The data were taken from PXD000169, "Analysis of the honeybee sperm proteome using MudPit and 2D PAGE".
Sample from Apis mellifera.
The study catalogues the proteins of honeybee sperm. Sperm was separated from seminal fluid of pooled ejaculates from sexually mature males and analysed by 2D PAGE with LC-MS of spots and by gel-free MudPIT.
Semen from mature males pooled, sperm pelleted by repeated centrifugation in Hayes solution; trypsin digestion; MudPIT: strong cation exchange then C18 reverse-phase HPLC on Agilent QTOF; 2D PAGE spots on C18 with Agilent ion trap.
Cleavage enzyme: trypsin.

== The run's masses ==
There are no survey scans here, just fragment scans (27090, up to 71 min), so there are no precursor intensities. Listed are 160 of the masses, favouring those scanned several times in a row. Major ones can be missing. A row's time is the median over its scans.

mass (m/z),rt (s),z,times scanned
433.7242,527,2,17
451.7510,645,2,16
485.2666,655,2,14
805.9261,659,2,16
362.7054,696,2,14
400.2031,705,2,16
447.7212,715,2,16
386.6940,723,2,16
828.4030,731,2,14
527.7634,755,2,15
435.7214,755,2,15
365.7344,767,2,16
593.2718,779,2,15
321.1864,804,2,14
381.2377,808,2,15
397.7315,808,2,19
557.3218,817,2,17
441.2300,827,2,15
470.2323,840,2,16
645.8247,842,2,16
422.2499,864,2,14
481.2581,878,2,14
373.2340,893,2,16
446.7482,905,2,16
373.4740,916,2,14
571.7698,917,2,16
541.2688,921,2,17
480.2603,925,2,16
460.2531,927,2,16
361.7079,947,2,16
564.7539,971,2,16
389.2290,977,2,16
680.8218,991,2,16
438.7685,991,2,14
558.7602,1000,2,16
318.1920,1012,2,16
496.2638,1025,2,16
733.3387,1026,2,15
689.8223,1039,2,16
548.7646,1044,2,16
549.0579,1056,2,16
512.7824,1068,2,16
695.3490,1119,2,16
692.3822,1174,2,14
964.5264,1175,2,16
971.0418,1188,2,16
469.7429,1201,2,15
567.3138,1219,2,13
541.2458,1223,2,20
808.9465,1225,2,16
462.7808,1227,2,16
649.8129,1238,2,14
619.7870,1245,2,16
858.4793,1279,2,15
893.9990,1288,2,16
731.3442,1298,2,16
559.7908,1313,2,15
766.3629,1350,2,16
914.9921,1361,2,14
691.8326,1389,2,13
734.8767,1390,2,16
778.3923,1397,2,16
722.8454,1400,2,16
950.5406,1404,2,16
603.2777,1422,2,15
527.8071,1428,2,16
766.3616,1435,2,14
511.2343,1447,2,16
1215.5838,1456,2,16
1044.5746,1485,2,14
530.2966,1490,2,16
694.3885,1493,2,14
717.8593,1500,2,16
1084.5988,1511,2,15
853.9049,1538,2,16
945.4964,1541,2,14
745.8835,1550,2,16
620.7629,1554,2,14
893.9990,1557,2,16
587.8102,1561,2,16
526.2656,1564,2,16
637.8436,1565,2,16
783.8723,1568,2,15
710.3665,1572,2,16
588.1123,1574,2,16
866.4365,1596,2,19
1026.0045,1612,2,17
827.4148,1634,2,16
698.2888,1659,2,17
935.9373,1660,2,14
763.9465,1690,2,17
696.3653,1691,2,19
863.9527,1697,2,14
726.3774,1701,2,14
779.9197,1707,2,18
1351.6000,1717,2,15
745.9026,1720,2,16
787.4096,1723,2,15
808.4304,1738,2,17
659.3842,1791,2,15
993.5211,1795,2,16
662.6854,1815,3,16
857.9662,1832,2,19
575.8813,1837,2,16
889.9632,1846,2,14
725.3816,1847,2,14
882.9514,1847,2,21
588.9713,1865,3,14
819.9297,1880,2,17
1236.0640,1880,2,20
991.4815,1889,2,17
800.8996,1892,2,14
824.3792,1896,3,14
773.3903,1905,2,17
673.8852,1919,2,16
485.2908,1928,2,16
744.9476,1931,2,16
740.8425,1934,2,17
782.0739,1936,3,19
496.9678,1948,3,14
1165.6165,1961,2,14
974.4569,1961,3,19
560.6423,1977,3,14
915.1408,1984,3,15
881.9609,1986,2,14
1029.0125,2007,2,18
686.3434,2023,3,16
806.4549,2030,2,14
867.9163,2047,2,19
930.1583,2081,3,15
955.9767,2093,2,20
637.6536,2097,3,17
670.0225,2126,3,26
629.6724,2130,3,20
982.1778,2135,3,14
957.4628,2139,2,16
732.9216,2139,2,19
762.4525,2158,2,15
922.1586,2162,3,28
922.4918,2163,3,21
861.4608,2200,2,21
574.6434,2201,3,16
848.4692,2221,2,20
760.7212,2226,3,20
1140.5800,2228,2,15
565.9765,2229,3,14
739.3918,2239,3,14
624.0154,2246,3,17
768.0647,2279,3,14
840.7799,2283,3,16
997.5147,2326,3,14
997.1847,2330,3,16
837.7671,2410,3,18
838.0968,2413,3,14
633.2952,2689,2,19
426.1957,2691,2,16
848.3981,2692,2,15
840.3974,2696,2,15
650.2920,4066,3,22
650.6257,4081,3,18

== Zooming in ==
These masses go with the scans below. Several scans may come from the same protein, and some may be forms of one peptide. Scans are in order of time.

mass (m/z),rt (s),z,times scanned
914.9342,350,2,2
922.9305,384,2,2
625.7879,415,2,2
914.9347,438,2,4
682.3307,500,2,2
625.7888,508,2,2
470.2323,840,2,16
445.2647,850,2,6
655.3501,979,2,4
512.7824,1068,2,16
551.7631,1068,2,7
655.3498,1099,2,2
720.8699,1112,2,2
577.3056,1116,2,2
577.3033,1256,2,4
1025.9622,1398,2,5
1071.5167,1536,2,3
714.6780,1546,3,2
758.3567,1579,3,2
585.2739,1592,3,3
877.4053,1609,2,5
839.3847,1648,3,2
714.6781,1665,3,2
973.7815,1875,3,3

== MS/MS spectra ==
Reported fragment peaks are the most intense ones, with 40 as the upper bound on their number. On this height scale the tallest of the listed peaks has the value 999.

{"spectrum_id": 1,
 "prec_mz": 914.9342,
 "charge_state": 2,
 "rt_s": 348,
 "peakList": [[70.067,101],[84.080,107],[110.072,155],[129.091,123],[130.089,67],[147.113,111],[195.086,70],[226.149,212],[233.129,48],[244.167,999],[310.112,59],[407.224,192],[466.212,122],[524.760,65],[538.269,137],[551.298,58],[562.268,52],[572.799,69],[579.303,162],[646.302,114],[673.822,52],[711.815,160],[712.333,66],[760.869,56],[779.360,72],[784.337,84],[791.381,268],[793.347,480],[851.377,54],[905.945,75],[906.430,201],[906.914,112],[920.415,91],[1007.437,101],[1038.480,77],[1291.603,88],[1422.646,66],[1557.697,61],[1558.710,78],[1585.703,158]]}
Candidate peptides:
* HGDRIPDEKNEMYPK (prob. 0.99)
What each peak is:
y1: 147.113
y2: 244.167
y3: 407.224
y4: 538.269
y8: 1038.480
b2: 195.086
b3: 310.112
b4: 466.212
b5: 579.303
b7: 791.381
b8: 920.415
b9++: 524.760
b11: 1291.603
b11++: 646.302
b12: 1422.646
b12++: 711.815
b13: 1585.703
b13++: 793.347
y1-NH3: 130.089
y11-NH3++: 673.822
b5-NH3: 562.268
b13-H2O++: 784.337
a5: 551.298
a13: 1557.697
precursor-H2O++: 905.945
precursor-NH3++: 906.430
immonium P: 70.067
immonium K-NH3: 84.080
immonium H: 110.072
a13 isotope: 1558.710

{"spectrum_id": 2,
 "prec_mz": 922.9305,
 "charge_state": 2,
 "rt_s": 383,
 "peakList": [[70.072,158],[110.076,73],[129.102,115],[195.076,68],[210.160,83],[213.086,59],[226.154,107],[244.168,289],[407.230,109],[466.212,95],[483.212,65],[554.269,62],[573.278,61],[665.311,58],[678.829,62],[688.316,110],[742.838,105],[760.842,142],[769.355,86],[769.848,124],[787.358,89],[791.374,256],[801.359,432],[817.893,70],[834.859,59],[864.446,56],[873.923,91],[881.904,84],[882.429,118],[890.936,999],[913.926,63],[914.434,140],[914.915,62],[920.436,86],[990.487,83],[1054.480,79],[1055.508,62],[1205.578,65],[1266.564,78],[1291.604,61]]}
Relative to scan 1, the neutral mass is about 15.99 Da heavier. Shared peaks include scan 1's b4, b7, b8, b11, y2 and y3. Moved by the same mass, divided by the ion's charge: that scan's b13++ to 801.359, y4 to 554.269, y8 to 1054.480.
Candidate peptides:
* HGDRIPDEKNEM(+15.99)YPK (prob. 0.99)
What each peak is:
y2: 244.168
y3: 407.230
y4: 554.269
y8: 1054.480
y10: 1266.564
b4: 466.212
b7: 791.374
b8: 920.436
b11: 1291.604
b13++: 801.359
y1-H2O: 129.102
y2-H2O: 226.154
y5-H2O: 665.311
y8-CH4SO: 990.487
b10-NH3++: 573.278
precursor-CH4SO++: 890.936
precursor-H2O++: 913.926
precursor-NH3++: 914.434

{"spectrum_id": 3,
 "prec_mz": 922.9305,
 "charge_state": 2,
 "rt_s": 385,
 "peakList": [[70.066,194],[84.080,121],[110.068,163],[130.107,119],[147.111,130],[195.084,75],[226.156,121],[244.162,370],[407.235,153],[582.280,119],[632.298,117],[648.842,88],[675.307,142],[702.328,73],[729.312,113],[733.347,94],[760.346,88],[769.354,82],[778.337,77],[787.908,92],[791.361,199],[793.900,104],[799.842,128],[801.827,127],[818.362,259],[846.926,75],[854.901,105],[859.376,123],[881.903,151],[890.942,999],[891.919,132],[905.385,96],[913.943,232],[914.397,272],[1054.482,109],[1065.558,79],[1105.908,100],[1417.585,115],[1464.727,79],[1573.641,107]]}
Same precursor as scan 2 and at about the same time. Recurring here: scan 2's b7, y2, y3 and y8.
Candidate peptides:
* HGDRIPDEKNEM(+15.99)YPK (prob. 0.90)
What each peak is:
y1: 147.111
y2: 244.162
y3: 407.235
y8: 1054.482
b2: 195.084
b7: 791.361
y2-H2O: 226.156
y6-CH4SO: 733.347
precursor-H2O++: 913.943
precursor-NH3++: 914.397
immonium P: 70.066
immonium K-NH3: 84.080
immonium H: 110.068

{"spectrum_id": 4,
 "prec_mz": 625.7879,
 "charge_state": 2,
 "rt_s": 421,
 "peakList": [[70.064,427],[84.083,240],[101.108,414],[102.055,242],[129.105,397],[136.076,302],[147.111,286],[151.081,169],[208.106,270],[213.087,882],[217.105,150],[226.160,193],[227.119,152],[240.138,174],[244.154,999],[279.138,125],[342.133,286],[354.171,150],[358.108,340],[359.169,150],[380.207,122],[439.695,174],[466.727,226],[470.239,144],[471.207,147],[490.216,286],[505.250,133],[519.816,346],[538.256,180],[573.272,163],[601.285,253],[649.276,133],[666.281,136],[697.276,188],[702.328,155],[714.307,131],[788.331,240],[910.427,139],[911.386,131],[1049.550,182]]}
Relative to scan 1, this peptide measures about 578.29 Da lighter. Recurring here: that scan's y1 and y4. Shifted by that mass: scan 1's b7 to 213.087 (b2 here).
Candidate peptides:
* PDEKNEMYPK (prob. 0.99)
What each peak is:
y1: 147.111
y4: 538.256
b2: 213.087
b3: 342.133
b4: 470.239
y1-H2O: 129.105
y5-H2O: 649.276
immonium P: 70.064
immonium K-NH3: 84.083
immonium K: 101.108
immonium E: 102.055
immonium Y: 136.076

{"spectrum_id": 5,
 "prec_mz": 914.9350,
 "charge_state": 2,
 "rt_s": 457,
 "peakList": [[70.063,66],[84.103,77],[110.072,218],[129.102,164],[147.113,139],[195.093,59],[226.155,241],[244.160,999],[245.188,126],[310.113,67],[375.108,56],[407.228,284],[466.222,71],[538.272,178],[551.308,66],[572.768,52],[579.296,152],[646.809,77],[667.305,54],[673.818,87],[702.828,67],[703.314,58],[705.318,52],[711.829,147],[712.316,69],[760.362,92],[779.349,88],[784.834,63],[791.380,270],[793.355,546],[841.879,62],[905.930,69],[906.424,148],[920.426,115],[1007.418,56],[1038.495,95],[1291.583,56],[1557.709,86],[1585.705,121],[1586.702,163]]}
Same precursor as scan 1, but 2 min later. Recurring here: that scan's b12++, b13, b13++, y1, y2, y3, y4 and y8.
Candidate peptides:
* HGDRIPDEKNEMYPK (prob. 0.99)
What each peak is:
y1: 147.113
y2: 244.160
y3: 407.228
y4: 538.272
y5: 667.305
y8: 1038.495
y12++: 760.362
b2: 195.093
b3: 310.113
b4: 466.222
b5: 579.296
b7: 791.380
b8: 920.426
b11: 1291.583
b12++: 711.829
b13: 1585.705
b13++: 793.355
b14++: 841.879
y1-H2O: 129.102
y2-H2O: 226.155
y11-NH3++: 673.818
b10-H2O++: 572.768
b12-H2O++: 702.828
b12-NH3++: 703.314
b13-NH3++: 784.834
a5: 551.308
a13: 1557.709
precursor-H2O++: 905.930
precursor-NH3++: 906.424
immonium P: 70.063
immonium H: 110.072
b13 isotope: 1586.702

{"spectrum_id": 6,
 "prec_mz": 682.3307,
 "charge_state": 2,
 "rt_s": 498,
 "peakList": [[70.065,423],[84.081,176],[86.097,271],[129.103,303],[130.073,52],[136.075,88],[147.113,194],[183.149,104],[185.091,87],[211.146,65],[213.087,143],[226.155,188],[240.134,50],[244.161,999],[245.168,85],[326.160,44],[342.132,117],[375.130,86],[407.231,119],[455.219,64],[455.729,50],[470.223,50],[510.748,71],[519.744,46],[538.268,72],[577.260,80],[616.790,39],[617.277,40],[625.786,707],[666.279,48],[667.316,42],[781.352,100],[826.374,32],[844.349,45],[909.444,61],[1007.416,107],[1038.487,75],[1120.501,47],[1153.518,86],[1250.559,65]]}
Relative to scan 4, the neutral mass is about 113.09 Da heavier. Shared peaks include that scan's y1 and y4. Shifted by that mass: scan 4's b3 to 455.219 (b4 here).
Candidate peptides:
* IPDEKNEMYPK (prob. 0.99)
What each peak is:
y1: 147.113
y2: 244.161
y3: 407.231
y4: 538.268
y5: 667.316
y6: 781.352
y7: 909.444
y8: 1038.487
y8++: 519.744
y9: 1153.518
y9++: 577.260
y10: 1250.559
y10++: 625.786
b2: 211.146
b3: 326.160
b4: 455.219
b7: 826.374
b9: 1120.501
y1-H2O: 129.103
y2-H2O: 226.155
y8-H2O++: 510.748
y10-H2O++: 616.790
y10-NH3++: 617.277
b8-H2O++: 470.223
a2: 183.149
internal-PD-CO: 185.091
internal-PD: 213.087
internal-PDE: 342.132
internal-NEM: 375.130
immonium P: 70.065
immonium K-NH3: 84.081
immonium L/I: 86.097
immonium Y: 136.075
y2 isotope: 245.168

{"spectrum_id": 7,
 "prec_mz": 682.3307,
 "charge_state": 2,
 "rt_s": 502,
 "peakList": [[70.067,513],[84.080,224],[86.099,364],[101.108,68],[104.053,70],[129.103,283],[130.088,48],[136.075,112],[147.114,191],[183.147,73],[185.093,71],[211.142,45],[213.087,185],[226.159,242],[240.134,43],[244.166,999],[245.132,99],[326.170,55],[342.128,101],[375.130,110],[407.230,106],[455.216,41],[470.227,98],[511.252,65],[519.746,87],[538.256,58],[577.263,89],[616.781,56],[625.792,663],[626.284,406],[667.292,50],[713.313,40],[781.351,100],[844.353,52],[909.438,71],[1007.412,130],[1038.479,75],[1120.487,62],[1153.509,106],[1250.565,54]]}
Same precursor as scan 6 and at about the same time. The peaks in common include scan 6's y6, y7, y8, y8++, y9, y9++, y10 and y10++.
Candidate peptides:
* IPDEKNEMYPK (prob. 0.99)
What each peak is:
y1: 147.114
y2: 244.166
y3: 407.230
y4: 538.256
y5: 667.292
y6: 781.351
y7: 909.438
y8: 1038.479
y8++: 519.746
y9: 1153.509
y9++: 577.263
y10: 1250.565
y10++: 625.792
b2: 211.142
b3: 326.170
b4: 455.216
b9: 1120.487
y1-H2O: 129.103
y1-NH3: 130.088
y8-NH3++: 511.252
y10-H2O++: 616.781
b8-H2O++: 470.227
a2: 183.147
internal-PD-CO: 185.093
internal-PD: 213.087
internal-PDE: 342.128
internal-NEM: 375.130
internal-PDEKNE: 713.313
immonium P: 70.067
immonium K-NH3: 84.080
immonium L/I: 86.099
immonium K: 101.108
immonium M: 104.053
immonium Y: 136.075
y10++ isotope: 626.284

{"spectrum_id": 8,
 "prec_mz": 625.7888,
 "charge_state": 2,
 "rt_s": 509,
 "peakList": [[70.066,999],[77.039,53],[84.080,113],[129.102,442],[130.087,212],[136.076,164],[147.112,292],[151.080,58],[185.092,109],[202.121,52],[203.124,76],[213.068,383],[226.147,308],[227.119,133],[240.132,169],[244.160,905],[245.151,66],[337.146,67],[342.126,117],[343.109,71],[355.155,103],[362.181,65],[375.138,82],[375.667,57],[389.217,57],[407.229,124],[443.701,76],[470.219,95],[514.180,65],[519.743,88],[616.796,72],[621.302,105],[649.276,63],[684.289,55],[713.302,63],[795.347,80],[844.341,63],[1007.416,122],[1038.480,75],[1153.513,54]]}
Relative to scan 6, this peptide measures about 113.08 Da lighter. Shared peaks include that scan's y1, y2, y3, y8, y8++ and y9. Shifted by that mass: that scan's b4 to 342.126 (b3 here), b7 to 713.302 (b6 here), b9 to 1007.416 (b8 here).
Candidate peptides:
* PDEKNEMYPK (prob. 0.99)
What each peak is:
y1: 147.112
y2: 244.160
y3: 407.229
y8: 1038.480
y8++: 519.743
y9: 1153.513
b3: 342.126
b4: 470.219
b6: 713.302
b7: 844.341
b8: 1007.416
y1-H2O: 129.102
y1-NH3: 130.087
y3-H2O: 389.217
a2: 185.092
immonium P: 70.066
immonium K-NH3: 84.080
immonium Y: 136.076

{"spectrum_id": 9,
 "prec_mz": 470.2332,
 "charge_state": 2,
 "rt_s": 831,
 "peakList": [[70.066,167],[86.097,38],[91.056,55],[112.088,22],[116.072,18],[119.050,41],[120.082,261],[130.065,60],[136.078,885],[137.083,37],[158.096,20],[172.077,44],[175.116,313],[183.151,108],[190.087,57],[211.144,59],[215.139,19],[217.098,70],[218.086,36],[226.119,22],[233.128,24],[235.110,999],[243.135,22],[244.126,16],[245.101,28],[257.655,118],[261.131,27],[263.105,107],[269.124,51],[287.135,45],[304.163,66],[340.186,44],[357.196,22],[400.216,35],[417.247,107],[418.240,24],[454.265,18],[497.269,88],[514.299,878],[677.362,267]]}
Candidate peptides:
* DFYPLER (prob. 0.99)
What each peak is:
y1: 175.116
y2: 304.163
y3: 417.247
y4: 514.299
y4++: 257.655
y5: 677.362
b2: 263.105
y1-NH3: 158.096
y2-NH3: 287.135
y3-NH3: 400.216
y4-NH3: 497.269
a2: 235.110
internal-PL-CO: 183.151
internal-PL: 211.144
internal-LE-CO: 215.139
internal-LE: 243.135
internal-PLE: 340.186
immonium P: 70.066
immonium L/I: 86.097
immonium R-NH3: 112.088
immonium F: 120.082
immonium Y: 136.078
immonium Y isotope: 137.083

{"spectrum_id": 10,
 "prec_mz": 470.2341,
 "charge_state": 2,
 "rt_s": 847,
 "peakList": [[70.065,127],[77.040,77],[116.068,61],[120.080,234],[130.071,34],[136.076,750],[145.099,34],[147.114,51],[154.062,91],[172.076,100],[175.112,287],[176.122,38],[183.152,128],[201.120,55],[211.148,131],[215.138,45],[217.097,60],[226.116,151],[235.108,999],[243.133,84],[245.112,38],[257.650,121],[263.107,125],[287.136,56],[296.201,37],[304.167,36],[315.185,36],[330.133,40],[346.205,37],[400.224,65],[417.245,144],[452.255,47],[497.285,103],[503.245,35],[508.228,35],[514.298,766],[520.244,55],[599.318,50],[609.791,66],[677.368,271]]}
The same precursor as scan 9 and at about the same time. Shared peaks include that scan's b2, y1, y2, y3, y4, y4++ and y5.
Candidate peptides:
* DFYPLER (prob. 0.99)
What each peak is:
y1: 175.112
y2: 304.167
y3: 417.245
y4: 514.298
y4++: 257.650
y5: 677.368
b2: 263.107
y2-NH3: 287.136
y3-NH3: 400.224
y4-NH3: 497.285
a2: 235.108
internal-PL-CO: 183.152
internal-PL: 211.148
internal-LE-CO: 215.138
internal-LE: 243.133
internal-YPLE: 503.245
immonium P: 70.065
immonium F: 120.080
immonium Y: 136.076

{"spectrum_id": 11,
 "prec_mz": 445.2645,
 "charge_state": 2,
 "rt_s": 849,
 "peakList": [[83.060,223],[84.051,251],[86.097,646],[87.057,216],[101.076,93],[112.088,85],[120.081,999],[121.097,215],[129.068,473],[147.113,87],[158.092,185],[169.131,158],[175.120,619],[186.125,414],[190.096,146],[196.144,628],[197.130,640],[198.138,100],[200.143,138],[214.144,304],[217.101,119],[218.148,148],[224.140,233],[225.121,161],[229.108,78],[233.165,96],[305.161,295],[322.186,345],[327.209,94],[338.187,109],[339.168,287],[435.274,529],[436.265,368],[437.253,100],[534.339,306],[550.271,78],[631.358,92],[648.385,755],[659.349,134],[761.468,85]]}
Candidate peptides:
* QINVIFR (prob. 0.99)
What each peak is:
y1: 175.120
y2: 322.186
y3: 435.274
y4: 534.339
y5: 648.385
y6: 761.468
y1-NH3: 158.092
y2-NH3: 305.161
y5-NH3: 631.358
b2-H2O: 224.140
b2-NH3: 225.121
b3-H2O: 338.187
b3-NH3: 339.168
b4-H2O: 437.253
precursor-H2O++: 436.265
internal-INV: 327.209
immonium L/I: 86.097
immonium N: 87.057
immonium R-NH3: 112.088
immonium F: 120.081

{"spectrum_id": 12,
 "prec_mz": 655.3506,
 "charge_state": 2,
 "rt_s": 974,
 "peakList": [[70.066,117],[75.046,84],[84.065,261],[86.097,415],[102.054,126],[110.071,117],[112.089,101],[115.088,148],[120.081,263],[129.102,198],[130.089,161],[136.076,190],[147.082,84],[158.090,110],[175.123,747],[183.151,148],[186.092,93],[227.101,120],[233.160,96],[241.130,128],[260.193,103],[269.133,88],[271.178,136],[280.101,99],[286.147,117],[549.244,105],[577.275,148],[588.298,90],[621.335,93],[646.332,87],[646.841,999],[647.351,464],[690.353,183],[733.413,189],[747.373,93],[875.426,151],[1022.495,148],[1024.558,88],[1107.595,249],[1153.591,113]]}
Candidate peptides:
* REYQLGQFLR (prob. 0.99)
What each peak is:
y1: 175.123
y6: 733.413
y8: 1024.558
y9: 1153.591
b2: 286.147
b4: 577.275
b5: 690.353
b6: 747.373
b7: 875.426
b8: 1022.495
y1-NH3: 158.090
y2-NH3: 271.178
precursor-H2O++: 646.332
precursor-NH3++: 646.841
immonium L/I: 86.097
immonium E: 102.054
immonium R-NH3: 112.089
immonium F: 120.081
immonium Y: 136.076
precursor-NH3++ isotope: 647.351

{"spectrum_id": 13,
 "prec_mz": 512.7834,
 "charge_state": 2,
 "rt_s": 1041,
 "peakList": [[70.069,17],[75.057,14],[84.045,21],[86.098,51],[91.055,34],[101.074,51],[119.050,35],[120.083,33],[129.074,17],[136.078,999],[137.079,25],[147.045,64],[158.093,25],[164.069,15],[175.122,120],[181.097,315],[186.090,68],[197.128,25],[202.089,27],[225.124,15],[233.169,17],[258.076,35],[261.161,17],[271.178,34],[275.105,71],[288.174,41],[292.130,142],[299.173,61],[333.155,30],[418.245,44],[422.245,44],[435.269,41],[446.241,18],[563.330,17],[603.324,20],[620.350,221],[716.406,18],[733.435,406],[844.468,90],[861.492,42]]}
Candidate peptides:
* YQLGQFLR (prob. 0.99)
What each peak is:
y3: 435.269
y4: 563.330
y5: 620.350
y6: 733.435
y7: 861.492
b2: 292.130
y1-NH3: 158.093
y2-NH3: 271.178
y3-NH3: 418.245
y5-NH3: 603.324
y6-NH3: 716.406
y7-NH3: 844.468
b2-NH3: 275.105
internal-GQ: 186.090
internal-FL-CO: 233.169
internal-FL: 261.161
internal-QLG: 299.173
internal-GQF: 333.155
internal-LGQF: 446.241
immonium Q-NH3: 84.045
immonium L/I: 86.098
immonium F: 120.083

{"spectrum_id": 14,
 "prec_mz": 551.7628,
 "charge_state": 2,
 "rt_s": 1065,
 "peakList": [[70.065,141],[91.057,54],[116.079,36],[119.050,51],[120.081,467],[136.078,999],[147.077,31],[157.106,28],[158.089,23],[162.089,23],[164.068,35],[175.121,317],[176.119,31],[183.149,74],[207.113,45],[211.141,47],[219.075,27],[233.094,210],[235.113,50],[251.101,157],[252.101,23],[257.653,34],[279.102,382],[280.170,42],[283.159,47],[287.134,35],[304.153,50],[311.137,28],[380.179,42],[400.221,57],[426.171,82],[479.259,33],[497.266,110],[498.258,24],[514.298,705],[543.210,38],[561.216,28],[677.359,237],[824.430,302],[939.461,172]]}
Against scan 10, this peptide measures about 163.06 Da heavier. The peaks in common include that scan's y4, y4++ and y5. Shifted by that mass: scan 10's b2 to 426.171 (b3 here).
Candidate peptides:
* YDFYPLER (prob. 0.99)
What each peak is:
y1: 175.121
y2: 304.153
y4: 514.298
y4++: 257.653
y5: 677.359
y6: 824.430
y7: 939.461
b2: 279.102
b3: 426.171
y1-H2O: 157.106
y1-NH3: 158.089
y2-NH3: 287.134
y3-NH3: 400.221
y4-NH3: 497.266
a2: 251.101
internal-PL-CO: 183.149
internal-PL: 211.141
internal-FY: 311.137
immonium P: 70.065
immonium F: 120.081
immonium Y: 136.078
a2 isotope: 252.101

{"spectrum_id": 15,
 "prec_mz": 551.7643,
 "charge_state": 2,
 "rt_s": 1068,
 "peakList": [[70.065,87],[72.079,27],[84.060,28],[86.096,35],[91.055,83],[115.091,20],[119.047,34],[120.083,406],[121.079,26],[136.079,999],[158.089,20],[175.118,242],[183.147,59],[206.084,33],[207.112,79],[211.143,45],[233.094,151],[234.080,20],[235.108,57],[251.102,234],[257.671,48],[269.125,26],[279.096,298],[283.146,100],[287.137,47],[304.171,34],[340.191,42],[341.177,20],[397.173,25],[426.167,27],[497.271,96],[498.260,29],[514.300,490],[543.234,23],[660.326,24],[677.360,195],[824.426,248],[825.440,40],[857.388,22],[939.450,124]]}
Same precursor as scan 14 and at about the same time. The peaks in common include that scan's b2, b3, y1, y4, y5, y6 and y7.
Candidate peptides:
* YDFYPLER (prob. 0.99)
What each peak is:
y1: 175.118
y4: 514.300
y5: 677.360
y6: 824.426
y7: 939.450
b2: 279.096
b3: 426.167
y1-NH3: 158.089
y2-NH3: 287.137
y4-NH3: 497.271
y5-NH3: 660.326
a1: 136.079
a2: 251.102
internal-PL-CO: 183.147
internal-PL: 211.143
internal-PLE: 340.191
immonium P: 70.065
immonium L/I: 86.096
immonium F: 120.083
y6 isotope: 825.440

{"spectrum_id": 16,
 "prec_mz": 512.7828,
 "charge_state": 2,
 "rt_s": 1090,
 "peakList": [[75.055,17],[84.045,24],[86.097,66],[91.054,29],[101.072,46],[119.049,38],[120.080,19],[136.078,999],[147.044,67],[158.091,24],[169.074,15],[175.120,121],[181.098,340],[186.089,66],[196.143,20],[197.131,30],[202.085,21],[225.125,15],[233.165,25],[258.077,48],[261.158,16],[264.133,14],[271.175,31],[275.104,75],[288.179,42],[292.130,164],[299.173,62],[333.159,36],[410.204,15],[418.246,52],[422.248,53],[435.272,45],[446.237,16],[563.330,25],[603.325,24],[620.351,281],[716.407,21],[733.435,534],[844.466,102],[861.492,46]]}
The same precursor as scan 13. The peaks in common include scan 13's b2, y3, y4, y5, y6 and y7.
Candidate peptides:
* YQLGQFLR (prob. 0.99)
What each peak is:
y1: 175.120
y3: 435.272
y4: 563.330
y5: 620.351
y6: 733.435
y7: 861.492
b2: 292.130
y1-NH3: 158.091
y2-NH3: 271.175
y3-NH3: 418.246
y5-NH3: 603.325
y6-NH3: 716.407
y7-NH3: 844.466
b2-NH3: 275.104
a2: 264.133
internal-GQ: 186.089
internal-FL-CO: 233.165
internal-FL: 261.158
internal-QLG: 299.173
internal-GQF: 333.159
internal-LGQF: 446.237
immonium Q-NH3: 84.045
immonium L/I: 86.097
immonium Q: 101.072
immonium F: 120.080
immonium Y: 136.078

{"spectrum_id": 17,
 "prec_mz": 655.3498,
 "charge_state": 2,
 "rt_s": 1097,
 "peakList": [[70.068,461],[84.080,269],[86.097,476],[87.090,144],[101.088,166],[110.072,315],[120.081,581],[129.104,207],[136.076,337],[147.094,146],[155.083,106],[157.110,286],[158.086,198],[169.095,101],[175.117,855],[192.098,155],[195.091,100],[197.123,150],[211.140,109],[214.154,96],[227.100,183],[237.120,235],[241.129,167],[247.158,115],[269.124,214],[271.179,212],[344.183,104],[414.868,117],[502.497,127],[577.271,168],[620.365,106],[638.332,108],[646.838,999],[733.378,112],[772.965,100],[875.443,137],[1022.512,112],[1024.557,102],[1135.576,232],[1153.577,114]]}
Same precursor as scan 12, but 2 min later. Shared peaks include scan 12's b4, b7, b8, y1, y8 and y9.
Candidate peptides:
* REYQLGQFLR (prob. 0.99)
What each peak is:
y1: 175.117
y5: 620.365
y8: 1024.557
y9: 1153.577
b4: 577.271
b7: 875.443
b8: 1022.512
b9: 1135.576
y1-H2O: 157.110
y2-NH3: 271.179
b2-NH3: 269.124
precursor-NH3++: 646.838
immonium L/I: 86.097
immonium F: 120.081
immonium Y: 136.076

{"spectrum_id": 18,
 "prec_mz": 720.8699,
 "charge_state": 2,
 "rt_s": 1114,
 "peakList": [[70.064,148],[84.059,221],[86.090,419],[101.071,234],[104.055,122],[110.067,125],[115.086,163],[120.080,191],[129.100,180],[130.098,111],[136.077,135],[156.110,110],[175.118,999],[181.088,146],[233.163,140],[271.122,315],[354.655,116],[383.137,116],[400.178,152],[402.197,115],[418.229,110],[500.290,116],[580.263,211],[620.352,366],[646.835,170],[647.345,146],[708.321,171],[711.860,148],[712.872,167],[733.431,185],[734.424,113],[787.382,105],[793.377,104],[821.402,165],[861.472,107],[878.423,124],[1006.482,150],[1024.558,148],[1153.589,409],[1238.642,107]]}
Relative to scan 12, this peptide measures about 131.04 Da heavier. Recurring here: that scan's y1 and y8. Shifted by that mass: that scan's b4 to 708.321 (b5 here), b5 to 821.402 (b6 here), b6 to 878.423 (b7 here), b7 to 1006.482 (b8 here).
Candidate peptides:
* MREYQLGQFLR (prob. 0.99)
What each peak is:
y1: 175.118
y5: 620.352
y6: 733.431
y7: 861.472
y8: 1024.558
b4: 580.263
b5: 708.321
b5++: 354.655
b6: 821.402
b7: 878.423
b8: 1006.482
b9: 1153.589
y3-NH3: 418.229
y10-NH3++: 646.835
b2-NH3: 271.122
b3-NH3: 400.178
b6-H2O++: 402.197
precursor-H2O++: 711.860
immonium Q: 101.071
immonium M: 104.055
immonium F: 120.080
immonium Y: 136.077
y10-NH3++ isotope: 647.345
y6 isotope: 734.424

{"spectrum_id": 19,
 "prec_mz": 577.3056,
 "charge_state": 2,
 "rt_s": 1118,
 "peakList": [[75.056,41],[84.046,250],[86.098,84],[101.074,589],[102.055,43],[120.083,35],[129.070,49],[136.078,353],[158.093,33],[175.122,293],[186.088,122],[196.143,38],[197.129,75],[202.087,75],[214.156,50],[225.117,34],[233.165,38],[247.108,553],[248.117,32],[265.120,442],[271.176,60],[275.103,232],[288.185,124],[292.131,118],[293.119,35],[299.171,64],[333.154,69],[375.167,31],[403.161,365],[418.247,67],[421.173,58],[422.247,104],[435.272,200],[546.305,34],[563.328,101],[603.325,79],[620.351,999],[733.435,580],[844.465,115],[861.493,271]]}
Compared with scan 13, the neutral mass is about 129.04 Da heavier. The peaks in common include that scan's y3, y4, y5, y6 and y7. Moved by the same mass: that scan's b2 to 421.173 (b3 here).
Candidate peptides:
* EYQLGQFLR (prob. 0.99)
What each peak is:
y1: 175.122
y3: 435.272
y4: 563.328
y5: 620.351
y6: 733.435
y7: 861.493
b3: 421.173
y1-NH3: 158.093
y2-NH3: 271.176
y3-NH3: 418.247
y4-NH3: 546.305
y5-NH3: 603.325
y7-NH3: 844.465
b2-H2O: 275.103
b3-H2O: 403.161
a1: 102.055
a2: 265.120
internal-GQ: 186.088
internal-YQ: 292.131
internal-QLG: 299.171
internal-GQF: 333.154
immonium E-H2O: 84.046
immonium L/I: 86.098
immonium Q: 101.074
immonium Y: 136.078

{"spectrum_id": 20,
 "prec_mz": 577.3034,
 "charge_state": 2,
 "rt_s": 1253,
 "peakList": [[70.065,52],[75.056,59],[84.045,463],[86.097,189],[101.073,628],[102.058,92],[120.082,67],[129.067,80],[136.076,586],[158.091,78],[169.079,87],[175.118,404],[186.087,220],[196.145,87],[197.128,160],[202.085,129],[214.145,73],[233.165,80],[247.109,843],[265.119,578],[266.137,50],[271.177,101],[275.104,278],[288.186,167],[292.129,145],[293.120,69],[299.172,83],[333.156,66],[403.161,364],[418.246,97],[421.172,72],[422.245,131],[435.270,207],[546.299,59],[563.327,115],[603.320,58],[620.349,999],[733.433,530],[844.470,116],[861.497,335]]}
Same precursor as scan 19, but 2 min later. Shared peaks include that scan's b3, y1, y3, y4, y5, y6 and y7.
Candidate peptides:
* EYQLGQFLR (prob. 0.99)
What each peak is:
y1: 175.118
y3: 435.270
y4: 563.327
y5: 620.349
y6: 733.433
y7: 861.497
b3: 421.172
y1-NH3: 158.091
y2-NH3: 271.177
y3-NH3: 418.246
y4-NH3: 546.299
y5-NH3: 603.320
y7-NH3: 844.470
b2-H2O: 275.104
b3-H2O: 403.161
a2: 265.119
internal-GQ: 186.087
internal-YQ: 292.129
internal-QLG: 299.172
internal-GQF: 333.156
immonium E-H2O: 84.045
immonium L/I: 86.097
immonium Q: 101.073
immonium F: 120.082
immonium Y: 136.076

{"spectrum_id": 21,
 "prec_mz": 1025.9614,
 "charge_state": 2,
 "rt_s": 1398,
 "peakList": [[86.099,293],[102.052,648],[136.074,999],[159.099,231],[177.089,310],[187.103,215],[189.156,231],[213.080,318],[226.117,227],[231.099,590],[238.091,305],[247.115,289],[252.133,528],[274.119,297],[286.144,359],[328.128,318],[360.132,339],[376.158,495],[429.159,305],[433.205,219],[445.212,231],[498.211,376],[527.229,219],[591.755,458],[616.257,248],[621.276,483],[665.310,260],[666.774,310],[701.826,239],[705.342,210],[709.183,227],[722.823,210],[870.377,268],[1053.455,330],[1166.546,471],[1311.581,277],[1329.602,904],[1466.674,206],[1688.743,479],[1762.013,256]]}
Candidate peptides:
* ERYGDFLGDIYTEESVSA (prob. 0.90)
What each peak is:
y2: 177.089
b2: 286.144
b5: 621.276
b9: 1053.455
b9++: 527.229
b10: 1166.546
b11: 1329.602
b11++: 665.310
b14: 1688.743
b11-H2O: 1311.581
a1: 102.052
internal-TE: 231.099
internal-GDFL: 433.205
immonium L/I: 86.099
immonium Y: 136.074

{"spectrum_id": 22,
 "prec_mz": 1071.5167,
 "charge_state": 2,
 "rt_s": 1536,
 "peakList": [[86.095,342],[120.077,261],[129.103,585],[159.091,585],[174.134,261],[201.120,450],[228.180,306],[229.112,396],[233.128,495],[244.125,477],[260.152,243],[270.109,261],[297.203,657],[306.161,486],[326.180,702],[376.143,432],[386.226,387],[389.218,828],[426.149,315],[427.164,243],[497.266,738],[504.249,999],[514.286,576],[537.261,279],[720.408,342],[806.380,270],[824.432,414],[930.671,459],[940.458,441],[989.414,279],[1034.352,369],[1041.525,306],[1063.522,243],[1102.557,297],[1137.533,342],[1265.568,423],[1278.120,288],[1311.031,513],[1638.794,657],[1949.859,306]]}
Candidate peptides:
* YPKDPYLYYDFYPLER (prob. 0.90)
What each peak is:
y4: 514.286
y6: 824.432
y8: 1102.557
y9: 1265.568
y12: 1638.794
b3: 389.218
b4: 504.249
y4-NH3: 497.266
b12-NH3++: 806.380
b15-H2O: 1949.859
a2: 233.128
immonium L/I: 86.095

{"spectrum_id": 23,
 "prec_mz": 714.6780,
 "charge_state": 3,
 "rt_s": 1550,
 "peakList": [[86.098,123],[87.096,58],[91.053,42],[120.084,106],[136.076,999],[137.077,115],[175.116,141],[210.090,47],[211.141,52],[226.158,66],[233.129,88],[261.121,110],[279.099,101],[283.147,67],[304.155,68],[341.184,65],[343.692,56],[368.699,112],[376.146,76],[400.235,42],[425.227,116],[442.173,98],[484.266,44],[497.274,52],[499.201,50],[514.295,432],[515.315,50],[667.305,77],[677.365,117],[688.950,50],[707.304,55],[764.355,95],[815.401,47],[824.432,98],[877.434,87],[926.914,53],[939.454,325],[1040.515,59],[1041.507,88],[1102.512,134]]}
Against scan 15, the neutral mass is about 1039.50 Da heavier. Recurring here: that scan's y1, y4, y5, y6 and y7.
Candidate peptides:
* YPKDPYLYYDFYPLER (prob. 0.99)
What each peak is:
y1: 175.116
y2: 304.155
y4: 514.295
y5: 677.365
y6: 824.432
y7: 939.454
y8: 1102.512
b2: 261.121
b6: 764.355
b7: 877.434
b8: 1040.515
y4-NH3: 497.274
a2: 233.129
internal-PL: 211.141
internal-PK: 226.158
internal-YD: 279.099
internal-PKD: 341.184
internal-DPY: 376.146
immonium L/I: 86.098
immonium Y: 136.076
immonium Y isotope: 137.077

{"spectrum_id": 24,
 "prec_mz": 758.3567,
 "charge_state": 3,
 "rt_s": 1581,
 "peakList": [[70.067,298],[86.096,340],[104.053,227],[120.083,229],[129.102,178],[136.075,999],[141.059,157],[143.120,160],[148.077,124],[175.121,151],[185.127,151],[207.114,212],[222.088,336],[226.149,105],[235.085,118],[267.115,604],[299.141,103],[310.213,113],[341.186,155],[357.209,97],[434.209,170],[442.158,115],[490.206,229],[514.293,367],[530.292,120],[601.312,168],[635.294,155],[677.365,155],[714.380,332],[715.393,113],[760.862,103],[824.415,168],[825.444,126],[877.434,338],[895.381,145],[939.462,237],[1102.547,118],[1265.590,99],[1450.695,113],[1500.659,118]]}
Relative to scan 22, the neutral mass is about 131.03 Da heavier. Recurring here: that scan's y4, y6, y8 and y9. Moved by the same mass: scan 22's b4 to 635.294 (b5 here).
Candidate peptides:
* MYPKDPYLYYDFYPLER (prob. 0.99)
What each peak is:
y1: 175.121
y4: 514.293
y5: 677.365
y6: 824.415
y7: 939.462
y8: 1102.547
y9: 1265.590
y13++: 877.434
b5: 635.294
b7: 895.381
a2: 267.115
internal-PKD: 341.186
internal-YYD: 442.158
internal-PKDPYL: 714.380
immonium P: 70.067
immonium L/I: 86.096
immonium M: 104.053
immonium F: 120.083
immonium Y: 136.075
internal-PKDPYL isotope: 715.393

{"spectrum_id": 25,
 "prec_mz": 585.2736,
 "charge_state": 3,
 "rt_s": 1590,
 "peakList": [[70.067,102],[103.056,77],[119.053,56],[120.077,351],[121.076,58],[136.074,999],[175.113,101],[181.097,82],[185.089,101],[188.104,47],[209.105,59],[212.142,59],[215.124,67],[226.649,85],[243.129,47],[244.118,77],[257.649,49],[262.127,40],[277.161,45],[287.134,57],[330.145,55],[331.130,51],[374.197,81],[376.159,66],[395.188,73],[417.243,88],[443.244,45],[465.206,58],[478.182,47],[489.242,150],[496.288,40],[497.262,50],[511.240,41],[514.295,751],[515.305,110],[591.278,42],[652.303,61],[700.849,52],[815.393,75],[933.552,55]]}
Relative to scan 23, this peptide measures about 388.21 Da lighter. Shared peaks include scan 23's y1 and y4. Shifted by that mass: scan 23's b8 to 652.303 (b5 here).
Candidate peptides:
* DPYLYYDFYPLER (prob. 0.99)
What each peak is:
y1: 175.113
y3: 417.243
y4: 514.295
y4++: 257.649
b3: 376.159
b4: 489.242
b5: 652.303
b6: 815.393
y2-NH3: 287.134
y4-H2O: 496.288
y4-NH3: 497.262
a2: 185.089
immonium P: 70.067
immonium Y: 136.074
y4 isotope: 515.305

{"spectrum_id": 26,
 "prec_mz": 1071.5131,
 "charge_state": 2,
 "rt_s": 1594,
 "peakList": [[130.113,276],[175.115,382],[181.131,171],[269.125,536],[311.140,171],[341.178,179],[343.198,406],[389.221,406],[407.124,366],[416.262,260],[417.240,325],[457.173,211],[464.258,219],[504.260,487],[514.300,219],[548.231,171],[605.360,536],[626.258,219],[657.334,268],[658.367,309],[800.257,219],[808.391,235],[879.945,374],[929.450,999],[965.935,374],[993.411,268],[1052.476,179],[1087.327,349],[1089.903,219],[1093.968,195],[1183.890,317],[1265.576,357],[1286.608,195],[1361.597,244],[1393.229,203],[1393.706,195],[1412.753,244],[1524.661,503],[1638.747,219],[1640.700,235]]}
Same precursor as scan 22. The peaks in common include scan 22's b3, b4 and y9.
Candidate peptides:
* YPKDPYLYYDFYPLER (prob. 0.85)
What each peak is:
y1: 175.115
y3: 417.240
y4: 514.300
y9: 1265.576
y12: 1638.747
b3: 389.221
b4: 504.260
y10-NH3: 1361.597
y11-NH3: 1524.661
internal-PKD: 341.178

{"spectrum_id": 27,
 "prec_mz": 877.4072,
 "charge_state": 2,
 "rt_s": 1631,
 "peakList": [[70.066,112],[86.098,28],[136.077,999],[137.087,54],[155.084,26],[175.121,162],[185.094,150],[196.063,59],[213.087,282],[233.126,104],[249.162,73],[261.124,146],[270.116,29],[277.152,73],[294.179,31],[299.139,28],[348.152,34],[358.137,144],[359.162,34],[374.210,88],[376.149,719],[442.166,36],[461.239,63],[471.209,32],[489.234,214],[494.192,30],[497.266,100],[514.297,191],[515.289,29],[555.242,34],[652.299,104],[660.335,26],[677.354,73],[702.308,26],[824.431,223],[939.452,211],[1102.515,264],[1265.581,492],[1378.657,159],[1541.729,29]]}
The same neutral mass as scan 25, at another charge. Recurring here: scan 25's b3, b4, b5 and y4.
Candidate peptides:
* DPYLYYDFYPLER (prob. 0.99)
What each peak is:
y1: 175.121
y4: 514.297
y5: 677.354
y6: 824.431
y7: 939.452
y8: 1102.515
y9: 1265.581
y10: 1378.657
y11: 1541.729
b2: 213.087
b3: 376.149
b4: 489.234
b5: 652.299
y4-NH3: 497.266
y5-NH3: 660.335
b3-H2O: 358.137
a2: 185.094
a3: 348.152
a4: 461.239
internal-PY-CO: 233.126
internal-YL-CO: 249.162
internal-PY: 261.124
internal-YL: 277.152
internal-PYL: 374.210
internal-YYD: 442.166
internal-LYYD: 555.242
immonium P: 70.066
immonium L/I: 86.098
immonium Y: 136.077

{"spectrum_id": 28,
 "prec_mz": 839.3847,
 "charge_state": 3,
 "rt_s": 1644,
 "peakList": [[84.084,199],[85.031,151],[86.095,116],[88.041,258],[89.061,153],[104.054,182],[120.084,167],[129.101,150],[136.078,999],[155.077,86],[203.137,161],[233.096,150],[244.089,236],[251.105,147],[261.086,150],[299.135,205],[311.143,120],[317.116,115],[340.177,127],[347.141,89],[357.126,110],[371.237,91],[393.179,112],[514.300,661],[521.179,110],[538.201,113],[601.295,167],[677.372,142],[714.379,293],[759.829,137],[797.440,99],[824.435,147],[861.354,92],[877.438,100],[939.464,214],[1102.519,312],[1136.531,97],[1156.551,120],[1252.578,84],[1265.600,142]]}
Relative to scan 24, the neutral mass is about 243.08 Da heavier. The peaks in common include that scan's y4, y5, y7, y9 and y13++.
Candidate peptides:
* NEMYPKDPYLYYDFYPLER (prob. 0.99)
What each peak is:
y4: 514.300
y5: 677.372
y6: 824.435
y7: 939.464
y8: 1102.519
y9: 1265.600
y13++: 877.438
b2: 244.089
b4: 538.201
b3-H2O: 357.126
b4-NH3: 521.179
b7-NH3: 861.354
a3: 347.141
internal-FY: 311.143
internal-PKDPY: 601.295
internal-PKDPYL: 714.379
immonium K-NH3: 84.084
immonium L/I: 86.095
immonium D: 88.041
immonium M: 104.054
immonium F: 120.084
immonium Y: 136.078

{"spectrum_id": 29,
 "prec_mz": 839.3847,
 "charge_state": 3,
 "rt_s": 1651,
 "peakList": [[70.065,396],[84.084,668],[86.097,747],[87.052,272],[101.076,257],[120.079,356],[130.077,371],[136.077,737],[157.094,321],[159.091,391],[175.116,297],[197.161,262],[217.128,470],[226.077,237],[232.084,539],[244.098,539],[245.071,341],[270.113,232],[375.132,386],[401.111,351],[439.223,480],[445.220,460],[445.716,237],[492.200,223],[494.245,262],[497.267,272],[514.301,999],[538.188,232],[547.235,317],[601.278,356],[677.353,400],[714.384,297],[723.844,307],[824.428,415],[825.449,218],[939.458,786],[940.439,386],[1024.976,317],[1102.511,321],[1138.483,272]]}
The same precursor as scan 28 and at about the same time. Recurring here: that scan's b4, y4, y6, y7 and y8.
Candidate peptides:
* NEMYPKDPYLYYDFYPLER (prob. 0.99)
What each peak is:
y1: 175.116
y4: 514.301
y5: 677.353
y6: 824.428
y7: 939.458
y8: 1102.511
b2: 244.098
b3: 375.132
b4: 538.188
b9: 1138.483
y4-NH3: 497.267
b2-H2O: 226.077
a1: 87.052
internal-PKDPYL: 714.384
immonium P: 70.065
immonium L/I: 86.097
immonium F: 120.079
immonium Y: 136.077

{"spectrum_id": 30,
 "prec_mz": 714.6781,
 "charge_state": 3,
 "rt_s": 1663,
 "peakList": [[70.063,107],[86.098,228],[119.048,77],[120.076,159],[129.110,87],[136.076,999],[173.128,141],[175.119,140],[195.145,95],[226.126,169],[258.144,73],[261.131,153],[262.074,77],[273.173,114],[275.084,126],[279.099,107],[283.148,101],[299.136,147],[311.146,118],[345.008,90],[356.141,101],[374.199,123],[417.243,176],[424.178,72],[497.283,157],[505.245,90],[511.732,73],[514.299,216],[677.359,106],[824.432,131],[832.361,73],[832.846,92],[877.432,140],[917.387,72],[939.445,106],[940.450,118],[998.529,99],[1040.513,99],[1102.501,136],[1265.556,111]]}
The same precursor as scan 23, but 2 min later. Recurring here: that scan's b7, b8, y1, y4, y5, y6, y7 and y8.
Candidate peptides:
* YPKDPYLYYDFYPLER (prob. 0.99)
What each peak is:
y1: 175.119
y3: 417.243
y4: 514.299
y5: 677.359
y6: 824.432
y7: 939.445
y8: 1102.501
y9: 1265.556
b2: 261.131
b7: 877.432
b8: 1040.513
y4-NH3: 497.283
internal-YD: 279.099
immonium P: 70.063
immonium L/I: 86.098
immonium R: 129.110
immonium Y: 136.076
y7 isotope: 940.450

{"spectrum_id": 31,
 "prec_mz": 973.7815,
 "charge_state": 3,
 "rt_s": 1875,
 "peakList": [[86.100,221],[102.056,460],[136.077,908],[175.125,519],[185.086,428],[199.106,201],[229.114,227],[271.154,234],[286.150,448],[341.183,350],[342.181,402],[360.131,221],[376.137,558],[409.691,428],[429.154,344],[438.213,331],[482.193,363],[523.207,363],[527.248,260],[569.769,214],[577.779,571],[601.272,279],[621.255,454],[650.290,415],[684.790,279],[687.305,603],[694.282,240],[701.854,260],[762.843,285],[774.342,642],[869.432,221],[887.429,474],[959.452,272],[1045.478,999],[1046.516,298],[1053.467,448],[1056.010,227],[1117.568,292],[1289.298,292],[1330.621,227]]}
Candidate peptides:
* ERYGDFLGDIYTEESVSALSSFYDR (prob. 0.90)
What each peak is:
y1: 175.125
y5: 687.305
y6: 774.342
y7: 887.429
y9: 1045.478
b2: 286.150
b5: 621.255
b9: 1053.467
b9++: 527.248
y7-H2O: 869.432
a1: 102.056
internal-YTEE: 523.207
immonium Y: 136.077

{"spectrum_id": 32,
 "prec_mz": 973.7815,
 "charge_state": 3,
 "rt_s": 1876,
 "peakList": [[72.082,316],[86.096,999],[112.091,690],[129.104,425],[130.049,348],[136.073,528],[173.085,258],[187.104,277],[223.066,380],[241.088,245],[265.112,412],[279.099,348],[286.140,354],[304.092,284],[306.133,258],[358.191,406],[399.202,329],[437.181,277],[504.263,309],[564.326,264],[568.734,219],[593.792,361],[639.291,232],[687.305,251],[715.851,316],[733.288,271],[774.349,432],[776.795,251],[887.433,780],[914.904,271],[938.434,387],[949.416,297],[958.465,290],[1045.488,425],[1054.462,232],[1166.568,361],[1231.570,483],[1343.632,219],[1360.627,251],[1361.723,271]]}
Same precursor as scan 31 and at about the same time. Recurring here: scan 31's y5, y6, y7 and y9.
Candidate peptides:
* ERYGDFLGDIYTEESVSALSSFYDR (prob. 0.90)
What each peak is:
y5: 687.305
y6: 774.349
y7: 887.433
y8: 958.465
y9: 1045.488
y11: 1231.570
y12: 1360.627
b2: 286.140
b8: 938.434
b10: 1166.568
b12++: 715.851
y12-NH3: 1343.632
internal-SV: 187.104
internal-YD: 279.099
immonium V: 72.082
immonium L/I: 86.096
immonium Y: 136.073

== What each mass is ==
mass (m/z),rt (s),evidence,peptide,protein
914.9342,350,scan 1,HGDRIPDEKNEMYPK,Venom acid phosphatase Acph-1 (Q5BLY5)
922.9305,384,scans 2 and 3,HGDRIPDEKNEM(+15.99)YPK,Venom acid phosphatase Acph-1 (Q5BLY5)
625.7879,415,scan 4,PDEKNEMYPK,Venom acid phosphatase Acph-1 (Q5BLY5)
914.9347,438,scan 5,HGDRIPDEKNEMYPK,Venom acid phosphatase Acph-1 (Q5BLY5)
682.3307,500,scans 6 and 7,IPDEKNEMYPK,Venom acid phosphatase Acph-1 (Q5BLY5)
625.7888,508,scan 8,PDEKNEMYPK,Venom acid phosphatase Acph-1 (Q5BLY5)
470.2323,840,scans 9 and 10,DFYPLER,Venom acid phosphatase Acph-1 (Q5BLY5)
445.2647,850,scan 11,QINVIFR,Venom acid phosphatase Acph-1 (Q5BLY5)
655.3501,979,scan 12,REYQLGQFLR,Venom acid phosphatase Acph-1 (Q5BLY5)
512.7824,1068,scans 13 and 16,YQLGQFLR,Venom acid phosphatase Acph-1 (Q5BLY5)
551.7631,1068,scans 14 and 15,YDFYPLER,Venom acid phosphatase Acph-1 (Q5BLY5)
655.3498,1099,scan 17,REYQLGQFLR,Venom acid phosphatase Acph-1 (Q5BLY5)
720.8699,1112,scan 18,MREYQLGQFLR,Venom acid phosphatase Acph-1 (Q5BLY5)
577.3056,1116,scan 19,EYQLGQFLR,Venom acid phosphatase Acph-1 (Q5BLY5)
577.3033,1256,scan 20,EYQLGQFLR,Venom acid phosphatase Acph-1 (Q5BLY5)
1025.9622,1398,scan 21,ERYGDFLGDIYTEESVSA,Venom acid phosphatase Acph-1 (Q5BLY5)
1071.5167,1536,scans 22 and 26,YPKDPYLYYDFYPLER,Venom acid phosphatase Acph-1 (Q5BLY5)
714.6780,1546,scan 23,YPKDPYLYYDFYPLER,Venom acid phosphatase Acph-1 (Q5BLY5)
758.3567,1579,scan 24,MYPKDPYLYYDFYPLER,Venom acid phosphatase Acph-1 (Q5BLY5)
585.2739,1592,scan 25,DPYLYYDFYPLER,Venom acid phosphatase Acph-1 (Q5BLY5)
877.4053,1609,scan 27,DPYLYYDFYPLER,Venom acid phosphatase Acph-1 (Q5BLY5)
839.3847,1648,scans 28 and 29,NEMYPKDPYLYYDFYPLER,Venom acid phosphatase Acph-1 (Q5BLY5)
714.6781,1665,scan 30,YPKDPYLYYDFYPLER,Venom acid phosphatase Acph-1 (Q5BLY5)
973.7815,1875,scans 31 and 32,ERYGDFLGDIYTEESVSALSSFYDR,Venom acid phosphatase Acph-1 (Q5BLY5)

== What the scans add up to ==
- Scans 1, 2, 3, 4, 5, 6, 7, 8, 9, 10, 11, 12, 13, 14, 15, 16, 17, 18, 19, 20, 21, 22, 23, 24, 25, 26, 27, 28, 29, 30, 31 and 32: 16 peptides of Venom acid phosphatase Acph-1 (Q5BLY5). These scans cover residues 19-53 and 62-97 of its 388 residues.